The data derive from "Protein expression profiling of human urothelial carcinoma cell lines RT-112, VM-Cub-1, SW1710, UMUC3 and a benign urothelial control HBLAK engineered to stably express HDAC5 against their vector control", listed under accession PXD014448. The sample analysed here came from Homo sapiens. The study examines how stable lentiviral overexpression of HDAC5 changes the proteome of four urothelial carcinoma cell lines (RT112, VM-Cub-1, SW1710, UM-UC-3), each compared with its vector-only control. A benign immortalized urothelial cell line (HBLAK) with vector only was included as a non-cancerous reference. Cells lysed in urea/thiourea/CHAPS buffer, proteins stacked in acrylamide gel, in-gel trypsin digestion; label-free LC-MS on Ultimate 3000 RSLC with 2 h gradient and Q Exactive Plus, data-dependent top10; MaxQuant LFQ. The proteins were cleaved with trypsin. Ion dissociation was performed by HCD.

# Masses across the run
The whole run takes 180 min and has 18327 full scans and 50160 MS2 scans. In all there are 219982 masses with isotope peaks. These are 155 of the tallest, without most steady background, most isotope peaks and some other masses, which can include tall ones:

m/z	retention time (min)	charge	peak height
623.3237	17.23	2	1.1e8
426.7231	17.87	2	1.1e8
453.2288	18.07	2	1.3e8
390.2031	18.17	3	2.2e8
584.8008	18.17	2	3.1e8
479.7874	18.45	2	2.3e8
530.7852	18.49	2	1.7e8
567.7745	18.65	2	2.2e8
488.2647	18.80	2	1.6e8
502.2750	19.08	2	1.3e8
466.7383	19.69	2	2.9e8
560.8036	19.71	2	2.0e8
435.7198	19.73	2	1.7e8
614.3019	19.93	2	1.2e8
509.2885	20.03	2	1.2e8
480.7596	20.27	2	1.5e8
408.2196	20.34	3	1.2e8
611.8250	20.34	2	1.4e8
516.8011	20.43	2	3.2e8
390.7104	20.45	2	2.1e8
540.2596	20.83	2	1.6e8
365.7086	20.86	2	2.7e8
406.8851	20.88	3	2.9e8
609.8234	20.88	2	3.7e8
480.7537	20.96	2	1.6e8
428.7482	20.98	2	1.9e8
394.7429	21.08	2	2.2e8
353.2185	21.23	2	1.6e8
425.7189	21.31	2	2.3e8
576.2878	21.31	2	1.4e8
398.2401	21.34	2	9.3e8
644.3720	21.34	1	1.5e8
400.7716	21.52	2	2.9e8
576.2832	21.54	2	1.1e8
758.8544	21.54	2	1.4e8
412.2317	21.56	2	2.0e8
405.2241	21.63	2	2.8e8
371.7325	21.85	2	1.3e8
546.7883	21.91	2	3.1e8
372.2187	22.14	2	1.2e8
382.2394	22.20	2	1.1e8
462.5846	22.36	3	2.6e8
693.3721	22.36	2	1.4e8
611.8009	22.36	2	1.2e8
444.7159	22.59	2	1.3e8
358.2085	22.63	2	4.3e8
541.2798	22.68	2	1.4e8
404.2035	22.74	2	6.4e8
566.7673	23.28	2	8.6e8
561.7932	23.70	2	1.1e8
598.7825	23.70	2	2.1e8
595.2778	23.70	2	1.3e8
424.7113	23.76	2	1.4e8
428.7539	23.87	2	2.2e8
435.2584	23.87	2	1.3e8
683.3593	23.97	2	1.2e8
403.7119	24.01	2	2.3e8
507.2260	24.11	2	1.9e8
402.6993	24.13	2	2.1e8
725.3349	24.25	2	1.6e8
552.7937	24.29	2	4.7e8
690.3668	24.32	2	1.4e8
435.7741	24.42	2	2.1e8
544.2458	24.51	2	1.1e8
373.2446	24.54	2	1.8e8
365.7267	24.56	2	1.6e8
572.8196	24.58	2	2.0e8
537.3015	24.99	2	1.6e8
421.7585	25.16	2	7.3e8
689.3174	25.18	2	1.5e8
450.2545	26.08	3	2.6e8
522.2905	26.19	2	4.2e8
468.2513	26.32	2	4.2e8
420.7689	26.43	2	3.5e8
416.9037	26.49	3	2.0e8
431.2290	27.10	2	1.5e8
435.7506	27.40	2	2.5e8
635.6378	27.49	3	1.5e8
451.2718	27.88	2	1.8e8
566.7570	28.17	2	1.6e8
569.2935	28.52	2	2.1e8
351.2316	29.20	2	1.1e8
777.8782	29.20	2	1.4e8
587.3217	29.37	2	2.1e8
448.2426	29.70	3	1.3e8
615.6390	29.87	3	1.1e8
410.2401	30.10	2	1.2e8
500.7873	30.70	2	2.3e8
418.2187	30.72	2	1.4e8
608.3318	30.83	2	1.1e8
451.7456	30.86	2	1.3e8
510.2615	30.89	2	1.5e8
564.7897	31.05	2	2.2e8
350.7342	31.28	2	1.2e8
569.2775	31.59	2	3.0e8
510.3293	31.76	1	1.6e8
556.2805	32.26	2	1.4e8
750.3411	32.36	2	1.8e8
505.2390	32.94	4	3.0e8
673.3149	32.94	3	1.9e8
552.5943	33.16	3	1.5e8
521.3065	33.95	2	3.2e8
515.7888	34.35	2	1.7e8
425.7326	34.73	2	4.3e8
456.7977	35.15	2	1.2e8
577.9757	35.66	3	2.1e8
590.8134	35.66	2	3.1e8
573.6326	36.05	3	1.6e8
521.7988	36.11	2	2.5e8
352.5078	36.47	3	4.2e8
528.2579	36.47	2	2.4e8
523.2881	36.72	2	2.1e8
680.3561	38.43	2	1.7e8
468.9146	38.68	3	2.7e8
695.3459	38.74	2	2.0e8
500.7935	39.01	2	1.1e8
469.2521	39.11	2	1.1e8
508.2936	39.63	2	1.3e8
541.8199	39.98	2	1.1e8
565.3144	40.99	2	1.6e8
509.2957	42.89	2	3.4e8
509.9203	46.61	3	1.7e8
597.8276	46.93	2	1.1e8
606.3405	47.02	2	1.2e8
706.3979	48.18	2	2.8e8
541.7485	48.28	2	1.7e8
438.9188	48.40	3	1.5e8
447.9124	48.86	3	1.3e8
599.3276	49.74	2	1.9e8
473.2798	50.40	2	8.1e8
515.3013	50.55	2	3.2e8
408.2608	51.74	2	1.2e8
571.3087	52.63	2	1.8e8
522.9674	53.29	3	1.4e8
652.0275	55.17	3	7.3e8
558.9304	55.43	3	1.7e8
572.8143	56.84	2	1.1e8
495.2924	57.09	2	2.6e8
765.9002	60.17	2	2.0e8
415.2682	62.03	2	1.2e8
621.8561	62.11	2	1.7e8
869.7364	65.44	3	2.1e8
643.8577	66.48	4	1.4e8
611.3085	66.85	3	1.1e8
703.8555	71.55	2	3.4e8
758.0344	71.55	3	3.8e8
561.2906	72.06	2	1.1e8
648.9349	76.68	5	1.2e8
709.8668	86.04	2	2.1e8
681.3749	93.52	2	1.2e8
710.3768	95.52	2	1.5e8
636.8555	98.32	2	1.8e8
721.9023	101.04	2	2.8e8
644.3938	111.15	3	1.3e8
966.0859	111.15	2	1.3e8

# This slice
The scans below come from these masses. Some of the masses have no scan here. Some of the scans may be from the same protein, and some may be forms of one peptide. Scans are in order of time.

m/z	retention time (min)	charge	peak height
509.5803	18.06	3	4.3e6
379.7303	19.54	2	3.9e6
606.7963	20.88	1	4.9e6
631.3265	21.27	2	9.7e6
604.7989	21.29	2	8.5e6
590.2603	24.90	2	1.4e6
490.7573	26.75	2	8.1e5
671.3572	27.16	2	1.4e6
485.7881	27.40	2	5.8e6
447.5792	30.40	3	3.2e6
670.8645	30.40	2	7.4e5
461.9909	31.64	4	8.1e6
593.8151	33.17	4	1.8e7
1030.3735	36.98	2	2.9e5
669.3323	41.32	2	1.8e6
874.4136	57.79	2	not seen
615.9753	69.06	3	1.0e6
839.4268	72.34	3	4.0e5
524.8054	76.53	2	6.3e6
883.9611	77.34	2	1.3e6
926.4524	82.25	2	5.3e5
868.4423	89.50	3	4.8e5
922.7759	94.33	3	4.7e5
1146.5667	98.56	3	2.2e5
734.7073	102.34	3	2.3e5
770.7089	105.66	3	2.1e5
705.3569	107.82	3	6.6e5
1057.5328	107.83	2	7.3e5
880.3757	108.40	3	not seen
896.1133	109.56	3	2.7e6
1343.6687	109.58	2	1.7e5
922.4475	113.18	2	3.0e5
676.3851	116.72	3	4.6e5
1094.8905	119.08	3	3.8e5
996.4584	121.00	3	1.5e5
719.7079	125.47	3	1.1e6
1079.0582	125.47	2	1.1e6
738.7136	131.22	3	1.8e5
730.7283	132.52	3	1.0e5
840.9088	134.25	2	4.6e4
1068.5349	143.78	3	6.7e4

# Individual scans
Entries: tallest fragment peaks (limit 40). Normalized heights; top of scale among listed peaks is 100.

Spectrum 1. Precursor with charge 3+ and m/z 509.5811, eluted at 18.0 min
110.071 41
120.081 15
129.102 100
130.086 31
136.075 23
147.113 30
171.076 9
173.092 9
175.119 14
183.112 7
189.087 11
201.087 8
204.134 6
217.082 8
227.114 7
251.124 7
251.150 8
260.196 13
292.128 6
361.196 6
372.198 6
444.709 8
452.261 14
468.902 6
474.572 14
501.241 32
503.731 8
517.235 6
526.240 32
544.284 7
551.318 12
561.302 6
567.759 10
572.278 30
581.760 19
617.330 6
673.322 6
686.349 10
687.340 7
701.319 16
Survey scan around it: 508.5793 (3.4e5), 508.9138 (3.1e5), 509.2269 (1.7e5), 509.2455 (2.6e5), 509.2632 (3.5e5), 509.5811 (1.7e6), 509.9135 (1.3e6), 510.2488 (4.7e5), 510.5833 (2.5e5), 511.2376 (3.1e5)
Likeliest peptide: [Carbamidomethyl]-SRAEAESWYRSK
How sure: speculative, 30%
Also possible: something else (fair, 70%)
Protein: Keratin, type II cuticular Hb3 (KRT83, P78385) (or a close relative), a common contaminant, if the peptide is right
Fragment assignments:
y1-H2O: 129.10
b4: 501.24
y1-NH3: 130.09
y1: 147.11
b5: 572.28
imm(Y): 136.08
b6: 701.32
b4^2: 251.12
a5: 544.28
b3: 372.20
y5-H2O^2: 361.20
a6: 673.32

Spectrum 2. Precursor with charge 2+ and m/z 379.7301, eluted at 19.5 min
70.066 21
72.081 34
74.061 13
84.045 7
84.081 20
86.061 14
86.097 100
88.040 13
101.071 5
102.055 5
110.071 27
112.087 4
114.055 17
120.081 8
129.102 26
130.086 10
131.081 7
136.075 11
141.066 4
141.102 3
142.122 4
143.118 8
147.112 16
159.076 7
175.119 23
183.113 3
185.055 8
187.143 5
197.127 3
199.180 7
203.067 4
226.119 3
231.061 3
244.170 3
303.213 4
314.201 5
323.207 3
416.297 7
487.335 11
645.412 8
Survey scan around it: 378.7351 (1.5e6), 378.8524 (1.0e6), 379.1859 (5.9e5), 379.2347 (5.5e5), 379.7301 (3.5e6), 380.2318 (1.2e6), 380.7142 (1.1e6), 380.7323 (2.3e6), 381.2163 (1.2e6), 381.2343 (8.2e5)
Likeliest peptide: [Acetyl]-AGTALKR
How sure: firm, 99%
Protein: Ubiquitin-conjugating enzyme E2 G2 (UBE2G2, P60604)
Fragment assignments:
imm(L/I): 86.10
y1: 175.12
imm(K-NH3): 84.08
b1: 114.06
a1: 86.06
imm(T): 74.06
y4: 487.34
internal GT: 159.08
internal GT-CO: 131.08
y3: 416.30
y6-H2O^2: 314.20
y2: 303.21
internal GT-H2O: 141.07
imm(R-NH3): 112.09
y6^2: 323.21
y4^2: 244.17

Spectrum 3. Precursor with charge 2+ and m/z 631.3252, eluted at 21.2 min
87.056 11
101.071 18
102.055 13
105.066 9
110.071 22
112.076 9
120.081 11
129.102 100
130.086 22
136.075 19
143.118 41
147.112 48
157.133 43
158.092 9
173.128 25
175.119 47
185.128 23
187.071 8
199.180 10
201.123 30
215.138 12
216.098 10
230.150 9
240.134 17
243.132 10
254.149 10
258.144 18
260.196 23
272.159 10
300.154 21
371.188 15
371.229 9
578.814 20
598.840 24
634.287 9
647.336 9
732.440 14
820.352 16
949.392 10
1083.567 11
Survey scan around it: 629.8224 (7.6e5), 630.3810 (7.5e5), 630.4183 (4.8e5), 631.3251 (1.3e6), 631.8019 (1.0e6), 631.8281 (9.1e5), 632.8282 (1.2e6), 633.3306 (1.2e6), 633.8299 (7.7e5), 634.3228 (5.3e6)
Likeliest peptide: [Carbamidomethyl]-AIEMLGGELGSK
How sure: speculative, 25%
Also possible: KAASLTEDRDR (speculative, 10%); AIE[Carbamidomethyl]MLGGELGSK (speculative, 10%); something else (tentative, 55%)
Protein: Fumarate hydratase, mitochondrial (FH, P07954), if the peptide is right
Fragment assignments for the first candidate:
y1-H2O: 129.10
y1: 147.11
y1-NH3: 130.09
a1: 101.07
b3: 371.19
imm(E): 102.06
y7: 647.34

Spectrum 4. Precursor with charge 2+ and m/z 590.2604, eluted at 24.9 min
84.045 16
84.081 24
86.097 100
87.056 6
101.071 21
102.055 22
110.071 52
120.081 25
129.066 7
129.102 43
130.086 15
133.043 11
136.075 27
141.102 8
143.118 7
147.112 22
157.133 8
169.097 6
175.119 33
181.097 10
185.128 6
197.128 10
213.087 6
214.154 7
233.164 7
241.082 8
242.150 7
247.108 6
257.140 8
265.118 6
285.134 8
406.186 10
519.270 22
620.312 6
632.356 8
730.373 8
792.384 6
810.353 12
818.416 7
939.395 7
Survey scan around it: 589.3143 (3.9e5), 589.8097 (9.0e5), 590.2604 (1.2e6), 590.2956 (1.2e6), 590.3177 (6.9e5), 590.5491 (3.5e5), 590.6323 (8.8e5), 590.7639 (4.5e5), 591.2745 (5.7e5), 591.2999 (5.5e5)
Likeliest peptide: EEEC[Carbamidomethyl]ILAC[Carbamidomethyl]R
How sure: firm, 99%
Protein: Kunitz-type protease inhibitor 1 (SPINT1, O43278)
Fragment assignments:
imm(L/I): 86.10
y1: 175.12
a1: 102.06
y4: 519.27
imm(E-H2O): 84.05
imm(C(cam)): 133.04
y3: 406.19
b2-H2O: 241.08
y5: 632.36
y6: 792.38

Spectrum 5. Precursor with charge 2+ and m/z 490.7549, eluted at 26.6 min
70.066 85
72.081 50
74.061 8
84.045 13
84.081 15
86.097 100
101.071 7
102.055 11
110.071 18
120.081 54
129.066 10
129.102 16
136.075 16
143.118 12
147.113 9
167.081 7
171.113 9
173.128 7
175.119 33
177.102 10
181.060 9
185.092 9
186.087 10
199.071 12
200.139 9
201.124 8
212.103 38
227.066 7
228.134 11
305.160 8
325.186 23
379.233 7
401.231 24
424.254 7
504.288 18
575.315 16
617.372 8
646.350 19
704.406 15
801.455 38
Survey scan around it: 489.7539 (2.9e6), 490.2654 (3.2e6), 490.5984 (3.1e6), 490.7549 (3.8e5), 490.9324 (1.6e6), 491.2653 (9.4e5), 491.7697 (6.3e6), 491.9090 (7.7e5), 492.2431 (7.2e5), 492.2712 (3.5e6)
Likeliest peptide: SISTVSSGSR
How sure: tentative, 50%
Also possible: something else (tentative, 50%)
Protein: Protein sprouty homolog 2 (SPRY2, O43597), if the peptide is right
Fragment assignments:
imm(L/I): 86.10
imm(V): 72.08
y1: 175.12
b6: 575.32
imm(T): 74.06
b2: 201.12
a2: 173.13

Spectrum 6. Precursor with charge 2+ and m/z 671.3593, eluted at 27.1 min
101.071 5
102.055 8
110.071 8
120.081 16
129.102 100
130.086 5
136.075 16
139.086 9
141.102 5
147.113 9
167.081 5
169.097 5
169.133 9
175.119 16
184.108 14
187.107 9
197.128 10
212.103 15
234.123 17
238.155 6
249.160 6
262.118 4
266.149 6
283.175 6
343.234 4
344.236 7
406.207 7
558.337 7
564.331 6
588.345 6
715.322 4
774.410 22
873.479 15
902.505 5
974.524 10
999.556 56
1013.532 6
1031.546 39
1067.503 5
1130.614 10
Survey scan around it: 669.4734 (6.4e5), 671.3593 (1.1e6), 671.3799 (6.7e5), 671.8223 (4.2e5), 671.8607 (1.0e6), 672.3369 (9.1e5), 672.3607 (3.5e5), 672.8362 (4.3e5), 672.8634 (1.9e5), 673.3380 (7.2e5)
Likeliest peptide: [Carbamidomethyl]-GPVGTVSEAQLAR
How sure: fair, 65%
Also possible: something else (speculative, 35%)
Protein: Myoferlin (MYOF, Q9NZM1), if the peptide is right
Fragment assignments:
y10: 1031.55
y7: 774.41
y1: 175.12
b2: 212.10
y8: 873.48
a2: 184.11
y11: 1130.61
y9: 974.52
imm(E): 102.06
y5: 558.34
a3: 283.18
y10-H2O: 1013.53
imm(Q): 101.07

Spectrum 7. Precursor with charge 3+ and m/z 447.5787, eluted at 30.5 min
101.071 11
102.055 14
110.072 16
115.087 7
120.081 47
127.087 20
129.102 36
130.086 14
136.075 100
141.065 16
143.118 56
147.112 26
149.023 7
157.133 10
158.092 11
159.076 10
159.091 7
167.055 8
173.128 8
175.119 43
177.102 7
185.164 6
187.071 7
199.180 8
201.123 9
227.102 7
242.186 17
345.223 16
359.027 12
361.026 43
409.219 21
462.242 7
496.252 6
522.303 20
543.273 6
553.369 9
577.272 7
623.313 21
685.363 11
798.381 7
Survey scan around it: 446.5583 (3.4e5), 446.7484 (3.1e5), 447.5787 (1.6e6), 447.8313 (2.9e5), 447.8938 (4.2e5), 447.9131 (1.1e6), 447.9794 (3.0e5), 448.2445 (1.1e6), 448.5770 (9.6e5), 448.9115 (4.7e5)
Likeliest peptide: SKTPEIYLAYR
How sure: firm, 99%
Protein: SWI/SNF complex subunit SMARCC1 (SMARCC1, Q92922) (or a close relative)
Fragment assignments:
imm(Y): 136.08
y1: 175.12
y3: 409.22
y4: 522.30
imm(E): 102.06
y5: 685.36
y1-NH3: 158.09
b3^2: 159.09
b5: 543.27

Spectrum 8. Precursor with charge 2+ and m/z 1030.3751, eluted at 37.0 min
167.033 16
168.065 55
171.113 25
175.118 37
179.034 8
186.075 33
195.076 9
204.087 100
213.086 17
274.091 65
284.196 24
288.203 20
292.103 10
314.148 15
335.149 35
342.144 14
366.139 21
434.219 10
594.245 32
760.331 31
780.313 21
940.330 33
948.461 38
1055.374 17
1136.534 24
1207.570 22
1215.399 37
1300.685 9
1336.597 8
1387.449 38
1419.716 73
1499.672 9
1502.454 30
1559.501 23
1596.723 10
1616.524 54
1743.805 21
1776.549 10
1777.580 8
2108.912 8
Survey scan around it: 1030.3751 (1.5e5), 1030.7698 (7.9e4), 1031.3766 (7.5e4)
Likeliest peptide: GLLC[Carbamidomethyl]GGN[Deamidated]GDC[Carbamidomethyl]DC[Carbamidomethyl]GEC[Carbamidomethyl]VC[Carbamidomethyl]R
How sure: firm, 99%
Protein: Integrin beta-6 (ITGB6, P18564)
Fragment assignments:
y14: 1616.52
y11: 1387.45
y1: 175.12
y9: 1215.40
y2: 335.15
y7: 940.33
y4: 594.25
y12: 1502.45
b2: 171.11
b3: 284.20
y13: 1559.50
y6: 780.31
y8: 1055.37
y15: 1776.55
y3: 434.22

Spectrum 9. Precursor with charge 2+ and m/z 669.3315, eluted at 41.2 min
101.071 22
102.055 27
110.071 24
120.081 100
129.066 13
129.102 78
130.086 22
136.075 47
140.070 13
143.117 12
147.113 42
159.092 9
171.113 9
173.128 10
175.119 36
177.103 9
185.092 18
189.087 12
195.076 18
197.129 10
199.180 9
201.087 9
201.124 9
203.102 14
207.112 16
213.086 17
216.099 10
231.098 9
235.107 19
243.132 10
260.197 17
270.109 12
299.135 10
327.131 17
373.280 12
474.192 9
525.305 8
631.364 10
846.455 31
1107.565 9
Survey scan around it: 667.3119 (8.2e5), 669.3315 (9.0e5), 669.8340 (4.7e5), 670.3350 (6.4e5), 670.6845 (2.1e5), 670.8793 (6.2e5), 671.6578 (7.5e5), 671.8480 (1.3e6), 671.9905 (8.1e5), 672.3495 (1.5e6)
Likeliest peptide: ETGGFSQEELLK
How sure: firm, 99%
Protein: Ribosomal RNA processing protein 1 homolog B (RRP1B, Q14684)
Fragment assignments:
imm(F): 120.08
y1-H2O: 129.10
y1: 147.11
y7: 846.46
a1: 102.06
y1-NH3: 130.09
imm(Q): 101.07
internal FS: 235.11
b4-H2O: 327.13
b2-H2O: 213.09
y2: 260.20
internal FS-CO: 207.11
a2: 203.10
y3: 373.28
b3-H2O: 270.11
y5: 631.36
internal EL: 243.13
internal SQ: 216.10
b5-H2O: 474.19
b2: 231.10
y10: 1107.57

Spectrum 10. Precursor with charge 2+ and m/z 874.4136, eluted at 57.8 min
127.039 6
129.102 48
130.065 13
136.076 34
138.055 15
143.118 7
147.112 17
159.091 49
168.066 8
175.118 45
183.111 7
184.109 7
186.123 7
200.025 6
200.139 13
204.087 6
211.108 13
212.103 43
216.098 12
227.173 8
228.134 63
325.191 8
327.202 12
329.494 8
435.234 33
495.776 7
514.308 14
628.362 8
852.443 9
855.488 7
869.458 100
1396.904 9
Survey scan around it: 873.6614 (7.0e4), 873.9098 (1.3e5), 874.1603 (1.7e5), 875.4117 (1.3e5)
Likeliest peptide: no reliable match

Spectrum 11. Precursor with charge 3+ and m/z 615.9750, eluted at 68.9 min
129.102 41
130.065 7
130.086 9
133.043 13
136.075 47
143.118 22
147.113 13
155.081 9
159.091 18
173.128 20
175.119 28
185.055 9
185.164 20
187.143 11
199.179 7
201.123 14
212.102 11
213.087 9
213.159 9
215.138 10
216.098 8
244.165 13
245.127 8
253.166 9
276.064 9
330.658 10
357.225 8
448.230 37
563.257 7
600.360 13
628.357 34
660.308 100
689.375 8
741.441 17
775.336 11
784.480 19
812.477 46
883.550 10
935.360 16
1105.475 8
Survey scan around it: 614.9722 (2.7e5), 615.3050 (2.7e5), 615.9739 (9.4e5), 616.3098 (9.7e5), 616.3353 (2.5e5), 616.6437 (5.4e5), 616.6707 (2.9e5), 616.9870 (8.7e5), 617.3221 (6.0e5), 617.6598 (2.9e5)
Likeliest peptide: LRPNFLAVC[Carbamidomethyl]DPDWSR
How sure: firm, 99%
Protein: Phospholipid phosphatase 2 (PLPP2, O43688)
Fragment assignments:
y5: 660.31
b7: 812.48
y3: 448.23
b5: 628.36
y1: 175.12
a7: 784.48
imm(W): 159.09
b6: 741.44
y7: 935.36
imm(C(cam)): 133.04
a5: 600.36
internal PN: 212.10
y6: 775.34
y5^2: 330.66
internal C[Carbamidomethyl]D: 276.06
internal DP: 213.09
b2-NH3: 253.17
y2-NH3: 245.13
y9: 1105.48
y4: 563.26

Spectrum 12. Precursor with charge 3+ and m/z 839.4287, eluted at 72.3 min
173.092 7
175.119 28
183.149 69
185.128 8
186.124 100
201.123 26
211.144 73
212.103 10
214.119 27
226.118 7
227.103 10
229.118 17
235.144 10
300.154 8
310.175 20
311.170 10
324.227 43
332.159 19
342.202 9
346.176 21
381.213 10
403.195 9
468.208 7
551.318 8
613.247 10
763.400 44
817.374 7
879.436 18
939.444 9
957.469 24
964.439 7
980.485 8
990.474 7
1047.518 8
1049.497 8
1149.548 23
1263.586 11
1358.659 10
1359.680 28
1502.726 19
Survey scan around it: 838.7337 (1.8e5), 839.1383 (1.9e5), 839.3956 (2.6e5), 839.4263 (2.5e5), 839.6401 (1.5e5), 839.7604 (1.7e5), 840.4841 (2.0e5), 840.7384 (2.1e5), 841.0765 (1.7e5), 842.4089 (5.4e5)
Likeliest peptide: NVPILYTASQAC[Carbamidomethyl]LQH[Carbamidomethyl]PDVAAYK
How sure: tentative, 40%
Also possible: something else (tentative, 60%)
Protein: Catenin alpha-1 (CTNNA1, P35221), if the peptide is right
Fragment assignments:
a2: 186.12
y7: 763.40
internal PIL: 324.23
b2: 214.12
y8: 957.47
y2: 310.18
b3: 311.17
y3: 381.21
y11: 1358.66
y5: 551.32
y17^2: 990.47

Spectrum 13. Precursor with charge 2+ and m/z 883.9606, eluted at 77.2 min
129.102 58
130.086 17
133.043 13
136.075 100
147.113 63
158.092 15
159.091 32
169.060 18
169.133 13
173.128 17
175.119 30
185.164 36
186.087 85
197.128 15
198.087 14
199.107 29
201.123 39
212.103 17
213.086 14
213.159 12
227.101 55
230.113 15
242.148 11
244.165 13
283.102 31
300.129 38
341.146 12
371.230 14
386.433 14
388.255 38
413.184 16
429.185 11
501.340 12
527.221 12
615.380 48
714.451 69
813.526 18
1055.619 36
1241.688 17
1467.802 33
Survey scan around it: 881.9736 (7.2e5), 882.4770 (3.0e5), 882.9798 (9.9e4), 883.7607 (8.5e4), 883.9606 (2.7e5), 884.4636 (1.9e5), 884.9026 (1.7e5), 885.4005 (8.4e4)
Likeliest peptide: NANPEWNQVVNLQIK
How sure: firm, 99%
Protein: Myoferlin (MYOF, Q9NZM1)
Fragment assignments:
b2: 186.09
y6: 714.45
y1: 147.11
y1-H2O: 129.10
internal PE: 227.10
y5: 615.38
y3: 388.26
b3: 300.13
y9: 1055.62
y12: 1467.80
imm(W): 159.09
b3-NH3: 283.10
internal PE-CO: 199.11
y7: 813.53
b2-NH3: 169.06
y10: 1241.69
y1-NH3: 130.09
internal NP: 212.10
internal PEW: 413.18
a2: 158.09
y3-NH3: 371.23
y4: 501.34
internal NPE: 341.15
internal NPEW: 527.22
internal WNQ: 429.19
internal LQ: 242.15

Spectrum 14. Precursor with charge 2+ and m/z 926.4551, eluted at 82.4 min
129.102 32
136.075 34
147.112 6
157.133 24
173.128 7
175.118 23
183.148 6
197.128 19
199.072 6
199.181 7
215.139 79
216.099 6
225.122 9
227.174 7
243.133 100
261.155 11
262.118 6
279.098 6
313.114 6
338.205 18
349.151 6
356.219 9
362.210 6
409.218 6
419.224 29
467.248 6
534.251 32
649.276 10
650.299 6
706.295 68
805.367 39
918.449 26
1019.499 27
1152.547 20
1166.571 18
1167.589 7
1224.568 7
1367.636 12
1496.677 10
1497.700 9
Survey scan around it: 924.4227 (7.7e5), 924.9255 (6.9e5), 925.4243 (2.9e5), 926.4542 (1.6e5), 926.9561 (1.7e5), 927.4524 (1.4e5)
Likeliest peptide: ELLESNFTLVGDDGTNK
How sure: firm, 99%
Protein: PAT complex subunit CCDC47 (CCDC47, Q96A33)
Fragment assignments:
b2: 243.13
a2: 215.14
y7: 706.30
y8: 805.37
y5: 534.25
y1-H2O: 129.10
y4: 419.22
y10: 1019.50
y9: 918.45
b3-H2O: 338.21
y11: 1166.57
y13: 1367.64
y2: 261.16
y14: 1496.68
y6: 649.28
b2-H2O: 225.12
b3: 356.22
internal LL-CO: 199.18
internal LL: 227.17
internal SNF: 349.15
internal NF: 262.12
internal TN: 216.10
y1: 147.11
b4-H2O: 467.25

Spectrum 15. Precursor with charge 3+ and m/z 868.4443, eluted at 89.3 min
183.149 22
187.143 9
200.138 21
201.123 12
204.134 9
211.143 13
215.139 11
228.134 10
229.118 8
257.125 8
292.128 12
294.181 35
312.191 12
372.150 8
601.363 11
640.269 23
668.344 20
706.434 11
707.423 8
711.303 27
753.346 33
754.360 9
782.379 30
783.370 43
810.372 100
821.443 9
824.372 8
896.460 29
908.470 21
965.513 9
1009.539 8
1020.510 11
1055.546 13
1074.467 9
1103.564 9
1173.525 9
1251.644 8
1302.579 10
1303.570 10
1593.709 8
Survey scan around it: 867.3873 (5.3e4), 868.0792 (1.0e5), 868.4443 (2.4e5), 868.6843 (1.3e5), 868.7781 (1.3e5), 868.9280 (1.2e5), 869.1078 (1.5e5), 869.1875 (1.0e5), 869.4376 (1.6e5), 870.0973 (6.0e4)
Likeliest peptide: [Carbamidomethyl]-THTQDAVPLTLGQEFSGYVQQVK
How sure: speculative, 35%
Also possible: TH[Carbamidomethyl]TQDAVPLTLGQEFSGYVQQVK (speculative, 5%); something else (tentative, 60%)
These differ only in where the modification sits.
Protein: Fumarate hydratase, mitochondrial (FH, P07954), if the peptide is right
Fragment assignments for the first candidate:
b7: 810.37
internal PLT-H2O: 294.18
a7: 782.38
b6: 711.30
b5: 640.27
y8: 908.47
y9: 1055.55
internal PLT: 312.19
internal FSG: 292.13
y5: 601.36
b9: 1020.51
b10-H2O: 1103.56
y7: 821.44

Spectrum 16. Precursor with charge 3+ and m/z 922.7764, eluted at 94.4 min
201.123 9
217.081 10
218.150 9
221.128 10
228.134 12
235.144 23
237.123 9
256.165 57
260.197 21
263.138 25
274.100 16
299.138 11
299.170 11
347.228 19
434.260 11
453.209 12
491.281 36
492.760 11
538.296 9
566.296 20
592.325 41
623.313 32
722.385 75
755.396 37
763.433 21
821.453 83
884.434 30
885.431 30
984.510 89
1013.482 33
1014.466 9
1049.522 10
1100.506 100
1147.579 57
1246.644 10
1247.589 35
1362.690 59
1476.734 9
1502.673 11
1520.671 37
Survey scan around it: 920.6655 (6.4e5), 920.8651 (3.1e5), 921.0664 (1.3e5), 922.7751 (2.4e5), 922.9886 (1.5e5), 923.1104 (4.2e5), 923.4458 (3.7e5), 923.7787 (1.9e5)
Likeliest peptide: VTDHLGVVYYVGDTFSEEYTGSSLK
How sure: firm, 99%
Protein: DnaJ homolog subfamily B member 12 (DNAJB12, Q9NXW2)
Fragment assignments:
y10: 1100.51
b9: 984.51
b8: 821.45
b7: 722.39
internal GVV: 256.17
b10: 1147.58
y6: 592.33
y7: 755.40
y14: 1520.67
y5: 491.28
y11: 1247.59
y9: 1013.48
b6: 623.31
y8+i: 885.43
y8: 884.43
internal VY: 263.14
internal VY-CO: 235.14
y2: 260.20
b5: 566.30
y3: 347.23
internal GDT: 274.10
b4: 453.21
b9^2: 492.76
y4: 434.26
y14-H2O: 1502.67
b11: 1246.64
internal TD: 217.08
a5: 538.30
b2: 201.12
y18-NH3^2: 1014.47

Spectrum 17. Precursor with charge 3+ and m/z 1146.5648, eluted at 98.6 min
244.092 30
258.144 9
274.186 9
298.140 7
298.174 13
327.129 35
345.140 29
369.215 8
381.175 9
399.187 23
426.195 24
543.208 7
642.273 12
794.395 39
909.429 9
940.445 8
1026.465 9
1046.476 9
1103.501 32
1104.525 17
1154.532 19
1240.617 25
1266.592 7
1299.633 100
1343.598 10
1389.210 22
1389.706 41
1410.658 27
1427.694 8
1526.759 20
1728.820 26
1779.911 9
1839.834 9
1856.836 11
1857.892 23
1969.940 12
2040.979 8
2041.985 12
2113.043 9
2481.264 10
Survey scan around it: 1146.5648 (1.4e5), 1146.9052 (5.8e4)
Likeliest peptide: QDTVSEPVTPASLAALQSDVQPVGHDYVEEVR with an M+1 precursor
How sure: good, 90%
Protein: Zinc finger RNA-binding protein (ZFR, Q96KR1)
Fragment assignments:
y11: 1299.63
y26^2+i: 1389.71
y6: 794.40
b3-H2O: 327.13
y9: 1103.50
b2: 244.09
b3: 345.14
y12-NH3: 1410.66
y15: 1728.82
y23^2: 1240.62
b4-H2O: 426.20
y26^2: 1389.21
y13: 1526.76
internal PVT: 298.17
y18+i: 2041.99
y17: 1969.94
b6-H2O: 642.27
y16-NH3: 1839.83
y7: 909.43
y2: 274.19
y8: 1046.48
internal VTPA: 369.22
y12: 1427.69
y18: 2040.98

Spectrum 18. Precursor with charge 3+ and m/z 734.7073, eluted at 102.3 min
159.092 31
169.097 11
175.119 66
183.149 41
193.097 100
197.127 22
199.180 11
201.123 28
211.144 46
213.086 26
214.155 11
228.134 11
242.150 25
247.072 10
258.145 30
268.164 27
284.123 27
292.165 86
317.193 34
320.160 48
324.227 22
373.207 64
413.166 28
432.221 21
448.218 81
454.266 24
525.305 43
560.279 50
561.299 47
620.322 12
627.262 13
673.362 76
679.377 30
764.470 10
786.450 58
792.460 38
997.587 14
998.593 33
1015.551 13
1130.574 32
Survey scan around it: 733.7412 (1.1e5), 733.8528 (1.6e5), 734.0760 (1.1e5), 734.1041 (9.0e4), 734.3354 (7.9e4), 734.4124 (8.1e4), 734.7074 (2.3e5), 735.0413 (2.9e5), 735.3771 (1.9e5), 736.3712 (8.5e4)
Likeliest peptide: [Carbamidomethyl]-YVQLPADEVDTQLLQDAAR
How sure: fair, 75%
Also possible: something else (speculative, 25%)
Protein: U6 snRNA-associated Sm-like protein LSm2 (LSM2, Q9Y333), if the peptide is right
Fragment assignments:
a1: 193.10
a2: 292.17
b3: 448.22
y6: 673.36
y1: 175.12
y7: 786.45
y5: 560.28
b2: 320.16
b4: 561.30
internal LP: 211.14
internal LP-CO: 183.15
y3: 317.19
y10: 1130.57
internal PADE: 413.17
internal PAD: 284.12
internal QL: 242.15
y4: 432.22
internal PADEVD: 627.26
y9: 1015.55
internal PA: 169.10
internal VQ: 228.13
internal QL-CO: 214.16

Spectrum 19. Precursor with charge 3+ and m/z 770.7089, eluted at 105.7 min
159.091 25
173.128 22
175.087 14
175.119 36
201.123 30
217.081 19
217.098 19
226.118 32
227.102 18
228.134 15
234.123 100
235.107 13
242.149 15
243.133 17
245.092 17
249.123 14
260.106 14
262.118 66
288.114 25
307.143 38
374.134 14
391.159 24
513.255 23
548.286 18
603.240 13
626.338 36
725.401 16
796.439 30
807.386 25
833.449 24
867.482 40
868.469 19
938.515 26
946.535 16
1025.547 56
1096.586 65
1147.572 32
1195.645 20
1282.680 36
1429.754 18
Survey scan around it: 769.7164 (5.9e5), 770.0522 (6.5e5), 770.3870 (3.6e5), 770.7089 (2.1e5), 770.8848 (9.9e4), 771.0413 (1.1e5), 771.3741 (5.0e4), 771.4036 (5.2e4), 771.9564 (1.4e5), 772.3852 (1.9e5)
Likeliest peptide: ISANIDTPEGGFDAIMQAAVC[Carbamidomethyl]K with an M+2 precursor
How sure: tentative, 60%
Also possible: something else (tentative, 40%)
Protein: Integrin beta-6 (ITGB6, P18564), if the peptide is right
Fragment assignments:
y2: 307.14
b2: 201.12
y7: 807.39
a2: 173.13
y5: 548.29

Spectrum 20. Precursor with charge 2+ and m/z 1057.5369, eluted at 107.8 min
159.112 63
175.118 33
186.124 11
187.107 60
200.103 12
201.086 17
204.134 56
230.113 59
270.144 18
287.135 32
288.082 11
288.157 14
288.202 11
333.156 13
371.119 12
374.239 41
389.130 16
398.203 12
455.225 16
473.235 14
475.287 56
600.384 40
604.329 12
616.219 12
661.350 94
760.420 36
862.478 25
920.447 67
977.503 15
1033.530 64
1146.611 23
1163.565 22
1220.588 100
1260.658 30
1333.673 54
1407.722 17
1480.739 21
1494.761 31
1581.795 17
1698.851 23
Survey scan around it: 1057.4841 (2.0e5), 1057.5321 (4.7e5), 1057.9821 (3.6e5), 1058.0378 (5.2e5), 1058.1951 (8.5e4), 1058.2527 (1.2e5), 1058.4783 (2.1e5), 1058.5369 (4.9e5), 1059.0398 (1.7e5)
Likeliest peptide: SVTQGFSFNILC[Carbamidomethyl]VGETGIGK
How sure: firm, 99%
Protein: Septin-8 (SEPTIN8, Q92599)
Fragment assignments:
y7: 661.35
y9: 920.45
y10: 1033.53
a2: 159.11
b2: 187.11
internal TQ: 230.11
y5: 475.29
y2: 204.13
y4: 374.24
y8: 760.42
internal TQG: 287.14
y14: 1494.76
y12: 1260.66
y16: 1698.85
y11: 1146.61
b3-H2O: 270.14
y13: 1407.72
b5-H2O: 455.23
b3: 288.16
b5: 473.24
internal QGF: 333.16
b4-H2O: 398.20
y6: 604.33
y2-H2O: 186.12

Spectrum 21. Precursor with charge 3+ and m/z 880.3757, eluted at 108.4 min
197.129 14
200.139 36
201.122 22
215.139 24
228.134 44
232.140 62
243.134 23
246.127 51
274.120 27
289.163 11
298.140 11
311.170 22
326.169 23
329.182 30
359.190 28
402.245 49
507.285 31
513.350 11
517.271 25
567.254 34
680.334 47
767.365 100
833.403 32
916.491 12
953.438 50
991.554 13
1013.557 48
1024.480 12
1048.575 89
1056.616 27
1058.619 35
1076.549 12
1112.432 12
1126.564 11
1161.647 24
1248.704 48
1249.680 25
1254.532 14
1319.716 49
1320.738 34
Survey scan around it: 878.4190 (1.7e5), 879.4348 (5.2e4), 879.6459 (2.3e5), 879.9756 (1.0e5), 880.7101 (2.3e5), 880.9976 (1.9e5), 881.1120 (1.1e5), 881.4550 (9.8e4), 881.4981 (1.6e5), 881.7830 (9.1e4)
Likeliest peptide: ELTC[Carbamidomethyl]PPGWEWEDDAWSYDINR
How sure: good, 90%
Protein: Myoferlin (MYOF, Q9NZM1)
Fragment assignments:
y6: 767.37
y7: 953.44
y3: 402.25
y5: 680.33
internal PPGWE: 567.25
y4: 517.27
a2: 215.14
b2: 243.13
b3-H2O: 326.17
y10: 1254.53
y8: 1024.48
y2: 289.16

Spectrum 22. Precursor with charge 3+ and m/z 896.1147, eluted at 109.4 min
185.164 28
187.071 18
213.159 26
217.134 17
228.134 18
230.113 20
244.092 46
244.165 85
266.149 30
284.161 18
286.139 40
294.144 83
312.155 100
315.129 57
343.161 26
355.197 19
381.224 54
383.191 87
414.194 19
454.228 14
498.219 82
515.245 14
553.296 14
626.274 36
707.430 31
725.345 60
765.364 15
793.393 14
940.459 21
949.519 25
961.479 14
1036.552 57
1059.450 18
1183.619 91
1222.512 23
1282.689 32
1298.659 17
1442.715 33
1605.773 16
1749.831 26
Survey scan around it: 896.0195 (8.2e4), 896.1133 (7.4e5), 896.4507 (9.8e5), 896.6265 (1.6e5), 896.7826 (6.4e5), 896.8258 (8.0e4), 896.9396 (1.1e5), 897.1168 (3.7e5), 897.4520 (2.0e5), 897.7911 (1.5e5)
Likeliest peptide: [Gln->pyro-Glu]-QTVADQVLVGSYC[Carbamidomethyl]VFSNQGGLVHPK
How sure: firm, 99%
Protein: Eukaryotic translation initiation factor 6 (EIF6, P56537)
Fragment assignments:
b3: 312.16
y11: 1183.62
b4: 383.19
y2: 244.17
b3-H2O: 294.14
b5: 498.22
b7: 725.35
internal ADQ: 315.13
y10: 1036.55
y3: 381.22
internal DQ: 244.09
internal VAD: 286.14
b6: 626.27
y13: 1442.72
y12: 1282.69
internal VL-CO: 185.16
internal VL: 213.16
y16: 1749.83
internal DQV: 343.16
y9: 949.52
a4: 355.20
internal QV: 228.13
internal AD: 187.07
a3: 284.16
y14: 1605.77

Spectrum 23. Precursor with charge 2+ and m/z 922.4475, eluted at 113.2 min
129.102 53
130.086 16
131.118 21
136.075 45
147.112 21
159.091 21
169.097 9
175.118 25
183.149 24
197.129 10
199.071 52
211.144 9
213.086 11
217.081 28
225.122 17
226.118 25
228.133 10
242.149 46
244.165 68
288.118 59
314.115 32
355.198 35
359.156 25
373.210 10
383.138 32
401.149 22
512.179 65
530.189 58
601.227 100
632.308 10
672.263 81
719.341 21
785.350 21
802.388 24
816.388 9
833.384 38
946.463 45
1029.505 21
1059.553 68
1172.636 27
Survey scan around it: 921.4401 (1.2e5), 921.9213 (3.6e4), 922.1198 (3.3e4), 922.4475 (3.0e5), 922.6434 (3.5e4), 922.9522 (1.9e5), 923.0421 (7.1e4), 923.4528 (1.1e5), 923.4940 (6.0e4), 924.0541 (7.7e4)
Likeliest peptide: C[Pyro-carbamidomethyl]AVSEAAIILNSC[Carbamidomethyl]VEPK
How sure: fair, 70%
Also possible: something else (speculative, 30%)
Protein: Zinc finger RNA-binding protein (ZFR, Q96KR1), if the peptide is right
Fragment assignments:
b6: 601.23
b7: 672.26
y9: 1059.55
y2: 244.17
b5-H2O: 512.18
internal SEA: 288.12
b5: 530.19
y1-H2O: 129.10
internal SE-H2O: 199.07
y8: 946.46
y7: 833.38
y3-H2O: 355.20
b3: 314.12
b4-H2O: 383.14
internal SE: 217.08
y10: 1172.64
internal SEAA: 359.16
b4: 401.15
b8: 785.35
y1: 147.11
y6: 719.34
y1-NH3: 130.09
internal LN: 228.13
y5: 632.31
y3: 373.21

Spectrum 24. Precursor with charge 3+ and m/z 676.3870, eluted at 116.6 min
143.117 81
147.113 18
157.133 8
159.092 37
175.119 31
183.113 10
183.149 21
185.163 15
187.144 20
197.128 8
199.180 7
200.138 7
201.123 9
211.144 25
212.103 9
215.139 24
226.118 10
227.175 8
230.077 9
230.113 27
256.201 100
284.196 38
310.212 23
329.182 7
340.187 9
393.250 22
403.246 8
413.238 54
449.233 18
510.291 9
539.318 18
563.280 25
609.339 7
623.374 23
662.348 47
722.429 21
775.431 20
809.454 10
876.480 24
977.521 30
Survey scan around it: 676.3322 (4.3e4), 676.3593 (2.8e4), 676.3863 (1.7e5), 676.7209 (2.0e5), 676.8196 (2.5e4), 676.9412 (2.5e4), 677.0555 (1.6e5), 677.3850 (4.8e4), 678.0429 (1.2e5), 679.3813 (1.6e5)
Likeliest peptide: [Carbamidomethyl]-LLEPLVTQVTTLVNTNSK
How sure: fair, 75%
Also possible: something else (speculative, 25%)
Protein: Catenin alpha-1 (CTNNA1, P35221), if the peptide is right
Fragment assignments:
a2: 256.20
a1: 143.12
b3: 413.24
y6: 662.35
b2: 284.20
y9: 977.52
internal TQ: 230.11
internal PL: 211.14
y5: 563.28
y8: 876.48
internal TL: 215.14
b5: 623.37
internal PLV: 310.21
internal PL-CO: 183.15
y7: 775.43
internal TL-CO: 187.14
y4: 449.23
y1: 147.11
internal PLVTQ: 539.32
internal VT-H2O: 183.11
internal VT: 201.12
b4: 510.29
internal TQ-H2O: 212.10
internal LEP: 340.19
internal TL-H2O: 197.13
internal VTQ: 329.18

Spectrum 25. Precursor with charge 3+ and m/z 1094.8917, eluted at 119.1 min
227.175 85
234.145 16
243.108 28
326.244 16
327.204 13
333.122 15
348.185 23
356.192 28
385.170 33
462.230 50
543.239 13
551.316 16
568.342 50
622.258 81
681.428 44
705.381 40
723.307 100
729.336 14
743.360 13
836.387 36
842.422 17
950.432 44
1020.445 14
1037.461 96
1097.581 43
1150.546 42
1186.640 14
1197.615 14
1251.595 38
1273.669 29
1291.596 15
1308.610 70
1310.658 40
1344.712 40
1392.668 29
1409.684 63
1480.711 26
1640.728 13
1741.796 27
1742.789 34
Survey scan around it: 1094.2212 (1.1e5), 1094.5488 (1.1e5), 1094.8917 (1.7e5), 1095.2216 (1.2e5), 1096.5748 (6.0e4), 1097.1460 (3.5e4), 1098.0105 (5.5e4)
Likeliest peptide: none found

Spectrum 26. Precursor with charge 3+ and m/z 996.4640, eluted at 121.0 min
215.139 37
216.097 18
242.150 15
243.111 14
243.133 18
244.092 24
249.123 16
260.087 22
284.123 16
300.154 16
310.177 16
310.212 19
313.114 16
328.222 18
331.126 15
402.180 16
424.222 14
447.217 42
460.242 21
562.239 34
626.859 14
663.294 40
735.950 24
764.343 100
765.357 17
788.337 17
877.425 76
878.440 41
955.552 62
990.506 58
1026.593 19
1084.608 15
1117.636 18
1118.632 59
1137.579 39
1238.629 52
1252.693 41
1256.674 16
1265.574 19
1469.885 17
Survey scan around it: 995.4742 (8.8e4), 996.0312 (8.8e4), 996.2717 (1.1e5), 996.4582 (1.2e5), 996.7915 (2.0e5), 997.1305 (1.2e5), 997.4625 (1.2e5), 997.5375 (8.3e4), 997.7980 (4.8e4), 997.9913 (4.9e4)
Likeliest peptide: DGSVSC[Carbamidomethyl]SLQGENEC[Carbamidomethyl]LITFLITTDNEGK
How sure: good, 90%
Protein: Integrin beta-6 (ITGB6, P18564)
Fragment assignments:
y7: 764.34
y8: 877.43
y9: 990.51
y11: 1238.63
y4: 447.22
y6: 663.29
y10: 1137.58
internal IT: 215.14
y5: 562.24
internal EN: 244.09
b3: 260.09
internal LIT-H2O: 310.21
internal EN-CO: 216.10
internal LIT: 328.22
b8-H2O: 788.34
internal TF: 249.12
internal TDN-H2O: 313.11
internal TDN: 331.13
internal LQ: 242.15

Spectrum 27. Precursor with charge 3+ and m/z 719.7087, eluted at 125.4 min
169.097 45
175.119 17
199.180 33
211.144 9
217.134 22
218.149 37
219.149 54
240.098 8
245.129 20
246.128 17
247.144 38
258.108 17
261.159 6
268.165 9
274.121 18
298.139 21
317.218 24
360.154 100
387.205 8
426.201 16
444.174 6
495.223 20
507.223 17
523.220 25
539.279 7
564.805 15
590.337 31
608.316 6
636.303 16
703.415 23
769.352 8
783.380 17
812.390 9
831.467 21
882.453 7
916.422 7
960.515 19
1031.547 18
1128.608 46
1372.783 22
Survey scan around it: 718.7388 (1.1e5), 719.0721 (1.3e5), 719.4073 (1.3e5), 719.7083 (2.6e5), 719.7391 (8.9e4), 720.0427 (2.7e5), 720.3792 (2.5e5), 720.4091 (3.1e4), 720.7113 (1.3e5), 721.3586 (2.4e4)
Likeliest peptide: FVFPFDYLPAEQLC[Carbamidomethyl]IVAK
How sure: firm, 99%
Protein: Myoferlin (MYOF, Q9NZM1)
Fragment assignments:
internal PFD: 360.15
a2: 219.15
y10: 1128.61
b2: 247.14
y2: 218.15
y5: 590.34
internal PFDY: 523.22
y3: 317.22
y6: 703.42
y7: 831.47
internal PAE: 298.14
y8: 960.52
y9: 1031.55
internal FPFD: 507.22
internal PFDYL: 636.30
y10^2: 564.81
internal LC[Carbamidomethyl]I: 387.21
internal PAEQL: 539.28
b7: 916.42
y15^2: 882.45

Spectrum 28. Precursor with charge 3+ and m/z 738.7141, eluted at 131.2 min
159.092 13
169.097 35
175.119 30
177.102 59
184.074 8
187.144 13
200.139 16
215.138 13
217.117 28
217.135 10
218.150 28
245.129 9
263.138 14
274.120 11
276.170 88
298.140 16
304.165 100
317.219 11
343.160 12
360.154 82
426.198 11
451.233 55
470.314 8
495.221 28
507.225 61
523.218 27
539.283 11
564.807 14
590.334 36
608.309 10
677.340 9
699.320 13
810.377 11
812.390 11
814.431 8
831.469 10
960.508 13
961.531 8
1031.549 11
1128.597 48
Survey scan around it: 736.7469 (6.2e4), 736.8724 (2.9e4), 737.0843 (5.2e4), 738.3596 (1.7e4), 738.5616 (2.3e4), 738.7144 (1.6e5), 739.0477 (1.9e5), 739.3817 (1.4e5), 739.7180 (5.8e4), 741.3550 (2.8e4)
Relative to scan 27, the neutral mass is about 57.02 Da heavier. The peaks in common include that scan's y2, y3, y5, y7, y8, y9, y10 and y10^2. Shifted by that mass: scan 27's b2 to 304.17.
Likeliest peptide: [Carbamidomethyl]-FVFPFDYLPAEQLC[Carbamidomethyl]IVAK
How sure: fair, 75%
Also possible: something else (speculative, 25%)
Protein: Myoferlin (MYOF, Q9NZM1), if the peptide is right
Fragment assignments:
b2: 304.17
a2: 276.17
internal PFD: 360.15
internal FPFD: 507.23
a1: 177.10
b3: 451.23
y10: 1128.60
y5: 590.33
internal PA: 169.10
y2: 218.15
internal PFDY: 523.22
internal PAE: 298.14
y2-H2O: 200.14
y10^2: 564.81
y8: 960.51
internal PAEQL: 539.28
b6: 810.38
y3: 317.22
y9: 1031.55
internal PAEQ: 426.20
internal LC[Carbamidomethyl]: 274.12
internal FP-CO: 217.14
y7: 831.47
internal FP: 245.13
b5-H2O: 677.34

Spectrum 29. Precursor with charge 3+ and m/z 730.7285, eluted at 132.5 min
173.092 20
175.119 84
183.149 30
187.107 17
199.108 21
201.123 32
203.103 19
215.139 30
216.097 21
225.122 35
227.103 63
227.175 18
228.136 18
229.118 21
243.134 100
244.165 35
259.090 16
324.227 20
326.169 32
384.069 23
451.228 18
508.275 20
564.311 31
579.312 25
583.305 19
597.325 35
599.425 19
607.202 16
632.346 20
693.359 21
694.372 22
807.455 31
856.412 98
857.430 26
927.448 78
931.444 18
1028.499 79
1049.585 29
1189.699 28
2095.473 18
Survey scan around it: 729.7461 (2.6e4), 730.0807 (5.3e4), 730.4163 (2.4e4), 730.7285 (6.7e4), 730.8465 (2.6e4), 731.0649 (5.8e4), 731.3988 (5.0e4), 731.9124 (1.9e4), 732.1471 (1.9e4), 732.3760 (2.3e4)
Likeliest peptide: PEVSIAPLLELTAYEIFER
How sure: firm, 99%
Protein: Nucleolar complex protein 4 homolog (NOC4L, Q9BVI4)
Fragment assignments:
internal LE: 243.13
y6: 856.41
y1: 175.12
y8: 1028.50
y7: 927.45
b2: 227.10
b6: 597.33
internal LE-H2O: 225.12
b3: 326.17
internal SI: 201.12
b8: 807.46
y4: 564.31
internal LT: 215.14
b10: 1049.59
b6-H2O: 579.31
b7: 694.37
internal EV: 229.12
y5: 693.36
a2: 199.11
internal TA: 173.09
b5-H2O: 508.28
internal PLL: 324.23
y3: 451.23
internal LL: 227.18
internal VS: 187.11

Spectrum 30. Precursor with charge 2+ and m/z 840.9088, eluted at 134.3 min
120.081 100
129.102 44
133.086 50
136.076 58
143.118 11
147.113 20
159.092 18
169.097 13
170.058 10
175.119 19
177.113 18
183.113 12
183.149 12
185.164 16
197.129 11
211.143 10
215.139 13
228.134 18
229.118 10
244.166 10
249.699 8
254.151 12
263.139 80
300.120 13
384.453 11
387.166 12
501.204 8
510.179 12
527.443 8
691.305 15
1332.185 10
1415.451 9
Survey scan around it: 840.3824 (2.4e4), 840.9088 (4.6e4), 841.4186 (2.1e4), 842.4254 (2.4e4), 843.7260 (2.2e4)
Likeliest peptide: no peptide assigned

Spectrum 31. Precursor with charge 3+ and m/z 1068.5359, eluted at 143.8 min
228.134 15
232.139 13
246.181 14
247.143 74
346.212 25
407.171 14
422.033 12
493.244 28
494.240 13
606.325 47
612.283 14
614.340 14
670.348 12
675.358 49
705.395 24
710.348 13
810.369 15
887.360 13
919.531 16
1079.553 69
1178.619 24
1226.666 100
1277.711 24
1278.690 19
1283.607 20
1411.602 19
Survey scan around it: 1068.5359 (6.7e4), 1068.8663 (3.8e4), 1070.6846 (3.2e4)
Likeliest peptide: FVVAAGENMHQVADGSVDVVVC[Carbamidomethyl]TLVLC[Carbamidomethyl]SVK
How sure: good, 90%
Protein: Thiol S-methyltransferase TMT1A (TMT1A, Q9H8H3)
Fragment assignments:
b2: 247.14
y9: 1079.55
y5: 606.33
y4: 493.24
b3: 346.21
y6: 705.40
y10: 1178.62
y11: 1277.71
b12: 1283.61
y8: 919.53
internal QV: 228.13
y2: 246.18

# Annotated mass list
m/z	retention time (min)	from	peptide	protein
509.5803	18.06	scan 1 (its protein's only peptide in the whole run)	[Carbamidomethyl]-SRAEAESWYRSK (only a guess)	KRT83 (or a close relative), a contaminant, if the peptide is right (rests on one peptide)
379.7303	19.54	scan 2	[Acetyl]-AGTALKR	UBE2G2
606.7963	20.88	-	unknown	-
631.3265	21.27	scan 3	[Carbamidomethyl]-AIEMLGGELGSK (only a guess)	FH, if the peptide is right
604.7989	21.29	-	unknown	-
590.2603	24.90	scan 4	EEEC[Carbamidomethyl]ILAC[Carbamidomethyl]R	SPINT1
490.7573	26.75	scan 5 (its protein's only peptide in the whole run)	SISTVSSGSR (uncertain)	SPRY2, if the peptide is right (rests on one peptide)
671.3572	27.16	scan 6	[Carbamidomethyl]-GPVGTVSEAQLAR (uncertain)	MYOF, if the peptide is right
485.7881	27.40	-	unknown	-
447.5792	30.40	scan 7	SKTPEIYLAYR	SMARCC1 (or a close relative)
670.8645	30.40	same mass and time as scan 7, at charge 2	SKTPEIYLAYR	SMARCC1 (or a close relative)
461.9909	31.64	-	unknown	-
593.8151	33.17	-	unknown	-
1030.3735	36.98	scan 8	GLLC[Carbamidomethyl]GGN[Deamidated]GDC[Carbamidomethyl]DC[Carbamidomethyl]GEC[Carbamidomethyl]VC[Carbamidomethyl]R	ITGB6
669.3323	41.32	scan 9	ETGGFSQEELLK	RRP1B
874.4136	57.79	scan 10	unknown	-
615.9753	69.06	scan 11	LRPNFLAVC[Carbamidomethyl]DPDWSR	PLPP2
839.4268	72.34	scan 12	NVPILYTASQAC[Carbamidomethyl]LQH[Carbamidomethyl]PDVAAYK (only a guess)	CTNNA1, if the peptide is right
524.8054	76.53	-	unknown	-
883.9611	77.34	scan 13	NANPEWNQVVNLQIK	MYOF
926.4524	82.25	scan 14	ELLESNFTLVGDDGTNK	CCDC47
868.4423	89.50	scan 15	[Carbamidomethyl]-THTQDAVPLTLGQEFSGYVQQVK (only a guess)	FH, if the peptide is right
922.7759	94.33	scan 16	VTDHLGVVYYVGDTFSEEYTGSSLK	DNAJB12
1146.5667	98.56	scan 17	QDTVSEPVTPASLAALQSDVQPVGHDYVEEVR with an M+1 precursor	ZFR
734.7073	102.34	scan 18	[Carbamidomethyl]-YVQLPADEVDTQLLQDAAR (uncertain)	LSM2, if the peptide is right
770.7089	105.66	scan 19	ISANIDTPEGGFDAIMQAAVC[Carbamidomethyl]K with an M+2 precursor (uncertain)	ITGB6, if the peptide is right
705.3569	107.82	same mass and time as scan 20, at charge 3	SVTQGFSFNILC[Carbamidomethyl]VGETGIGK	SEPTIN8
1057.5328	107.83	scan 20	SVTQGFSFNILC[Carbamidomethyl]VGETGIGK	SEPTIN8
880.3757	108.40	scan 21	ELTC[Carbamidomethyl]PPGWEWEDDAWSYDINR	MYOF
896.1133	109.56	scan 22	[Gln->pyro-Glu]-QTVADQVLVGSYC[Carbamidomethyl]VFSNQGGLVHPK	EIF6
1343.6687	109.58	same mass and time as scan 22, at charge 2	[Gln->pyro-Glu]-QTVADQVLVGSYC[Carbamidomethyl]VFSNQGGLVHPK	EIF6
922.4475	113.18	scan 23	C[Pyro-carbamidomethyl]AVSEAAIILNSC[Carbamidomethyl]VEPK (uncertain)	ZFR, if the peptide is right
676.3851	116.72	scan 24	[Carbamidomethyl]-LLEPLVTQVTTLVNTNSK (uncertain)	CTNNA1, if the peptide is right
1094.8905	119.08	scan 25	unknown	-
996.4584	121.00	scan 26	DGSVSC[Carbamidomethyl]SLQGENEC[Carbamidomethyl]LITFLITTDNEGK	ITGB6
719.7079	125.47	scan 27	FVFPFDYLPAEQLC[Carbamidomethyl]IVAK	MYOF
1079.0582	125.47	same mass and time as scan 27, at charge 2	FVFPFDYLPAEQLC[Carbamidomethyl]IVAK	MYOF
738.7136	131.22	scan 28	[Carbamidomethyl]-FVFPFDYLPAEQLC[Carbamidomethyl]IVAK (uncertain)	MYOF, if the peptide is right
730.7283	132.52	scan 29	PEVSIAPLLELTAYEIFER	NOC4L
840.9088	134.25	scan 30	unknown	-
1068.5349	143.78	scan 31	FVVAAGENMHQVADGSVDVVVC[Carbamidomethyl]TLVLC[Carbamidomethyl]SVK	TMT1A

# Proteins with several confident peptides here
- Scans 8 and 26: 2 peptides of Integrin beta-6 (ITGB6, P18564). These scans cover residues 549-566 and 665-691 of its 788 residues. Scan 19 may belong here too.
- Scans 13, 21 and 27: 3 peptides of Myoferlin (MYOF, Q9NZM1). These scans cover residues 416-430, 966-986 and 1848-1865 of its 2061 residues. Scans 6 and 28 may belong here too.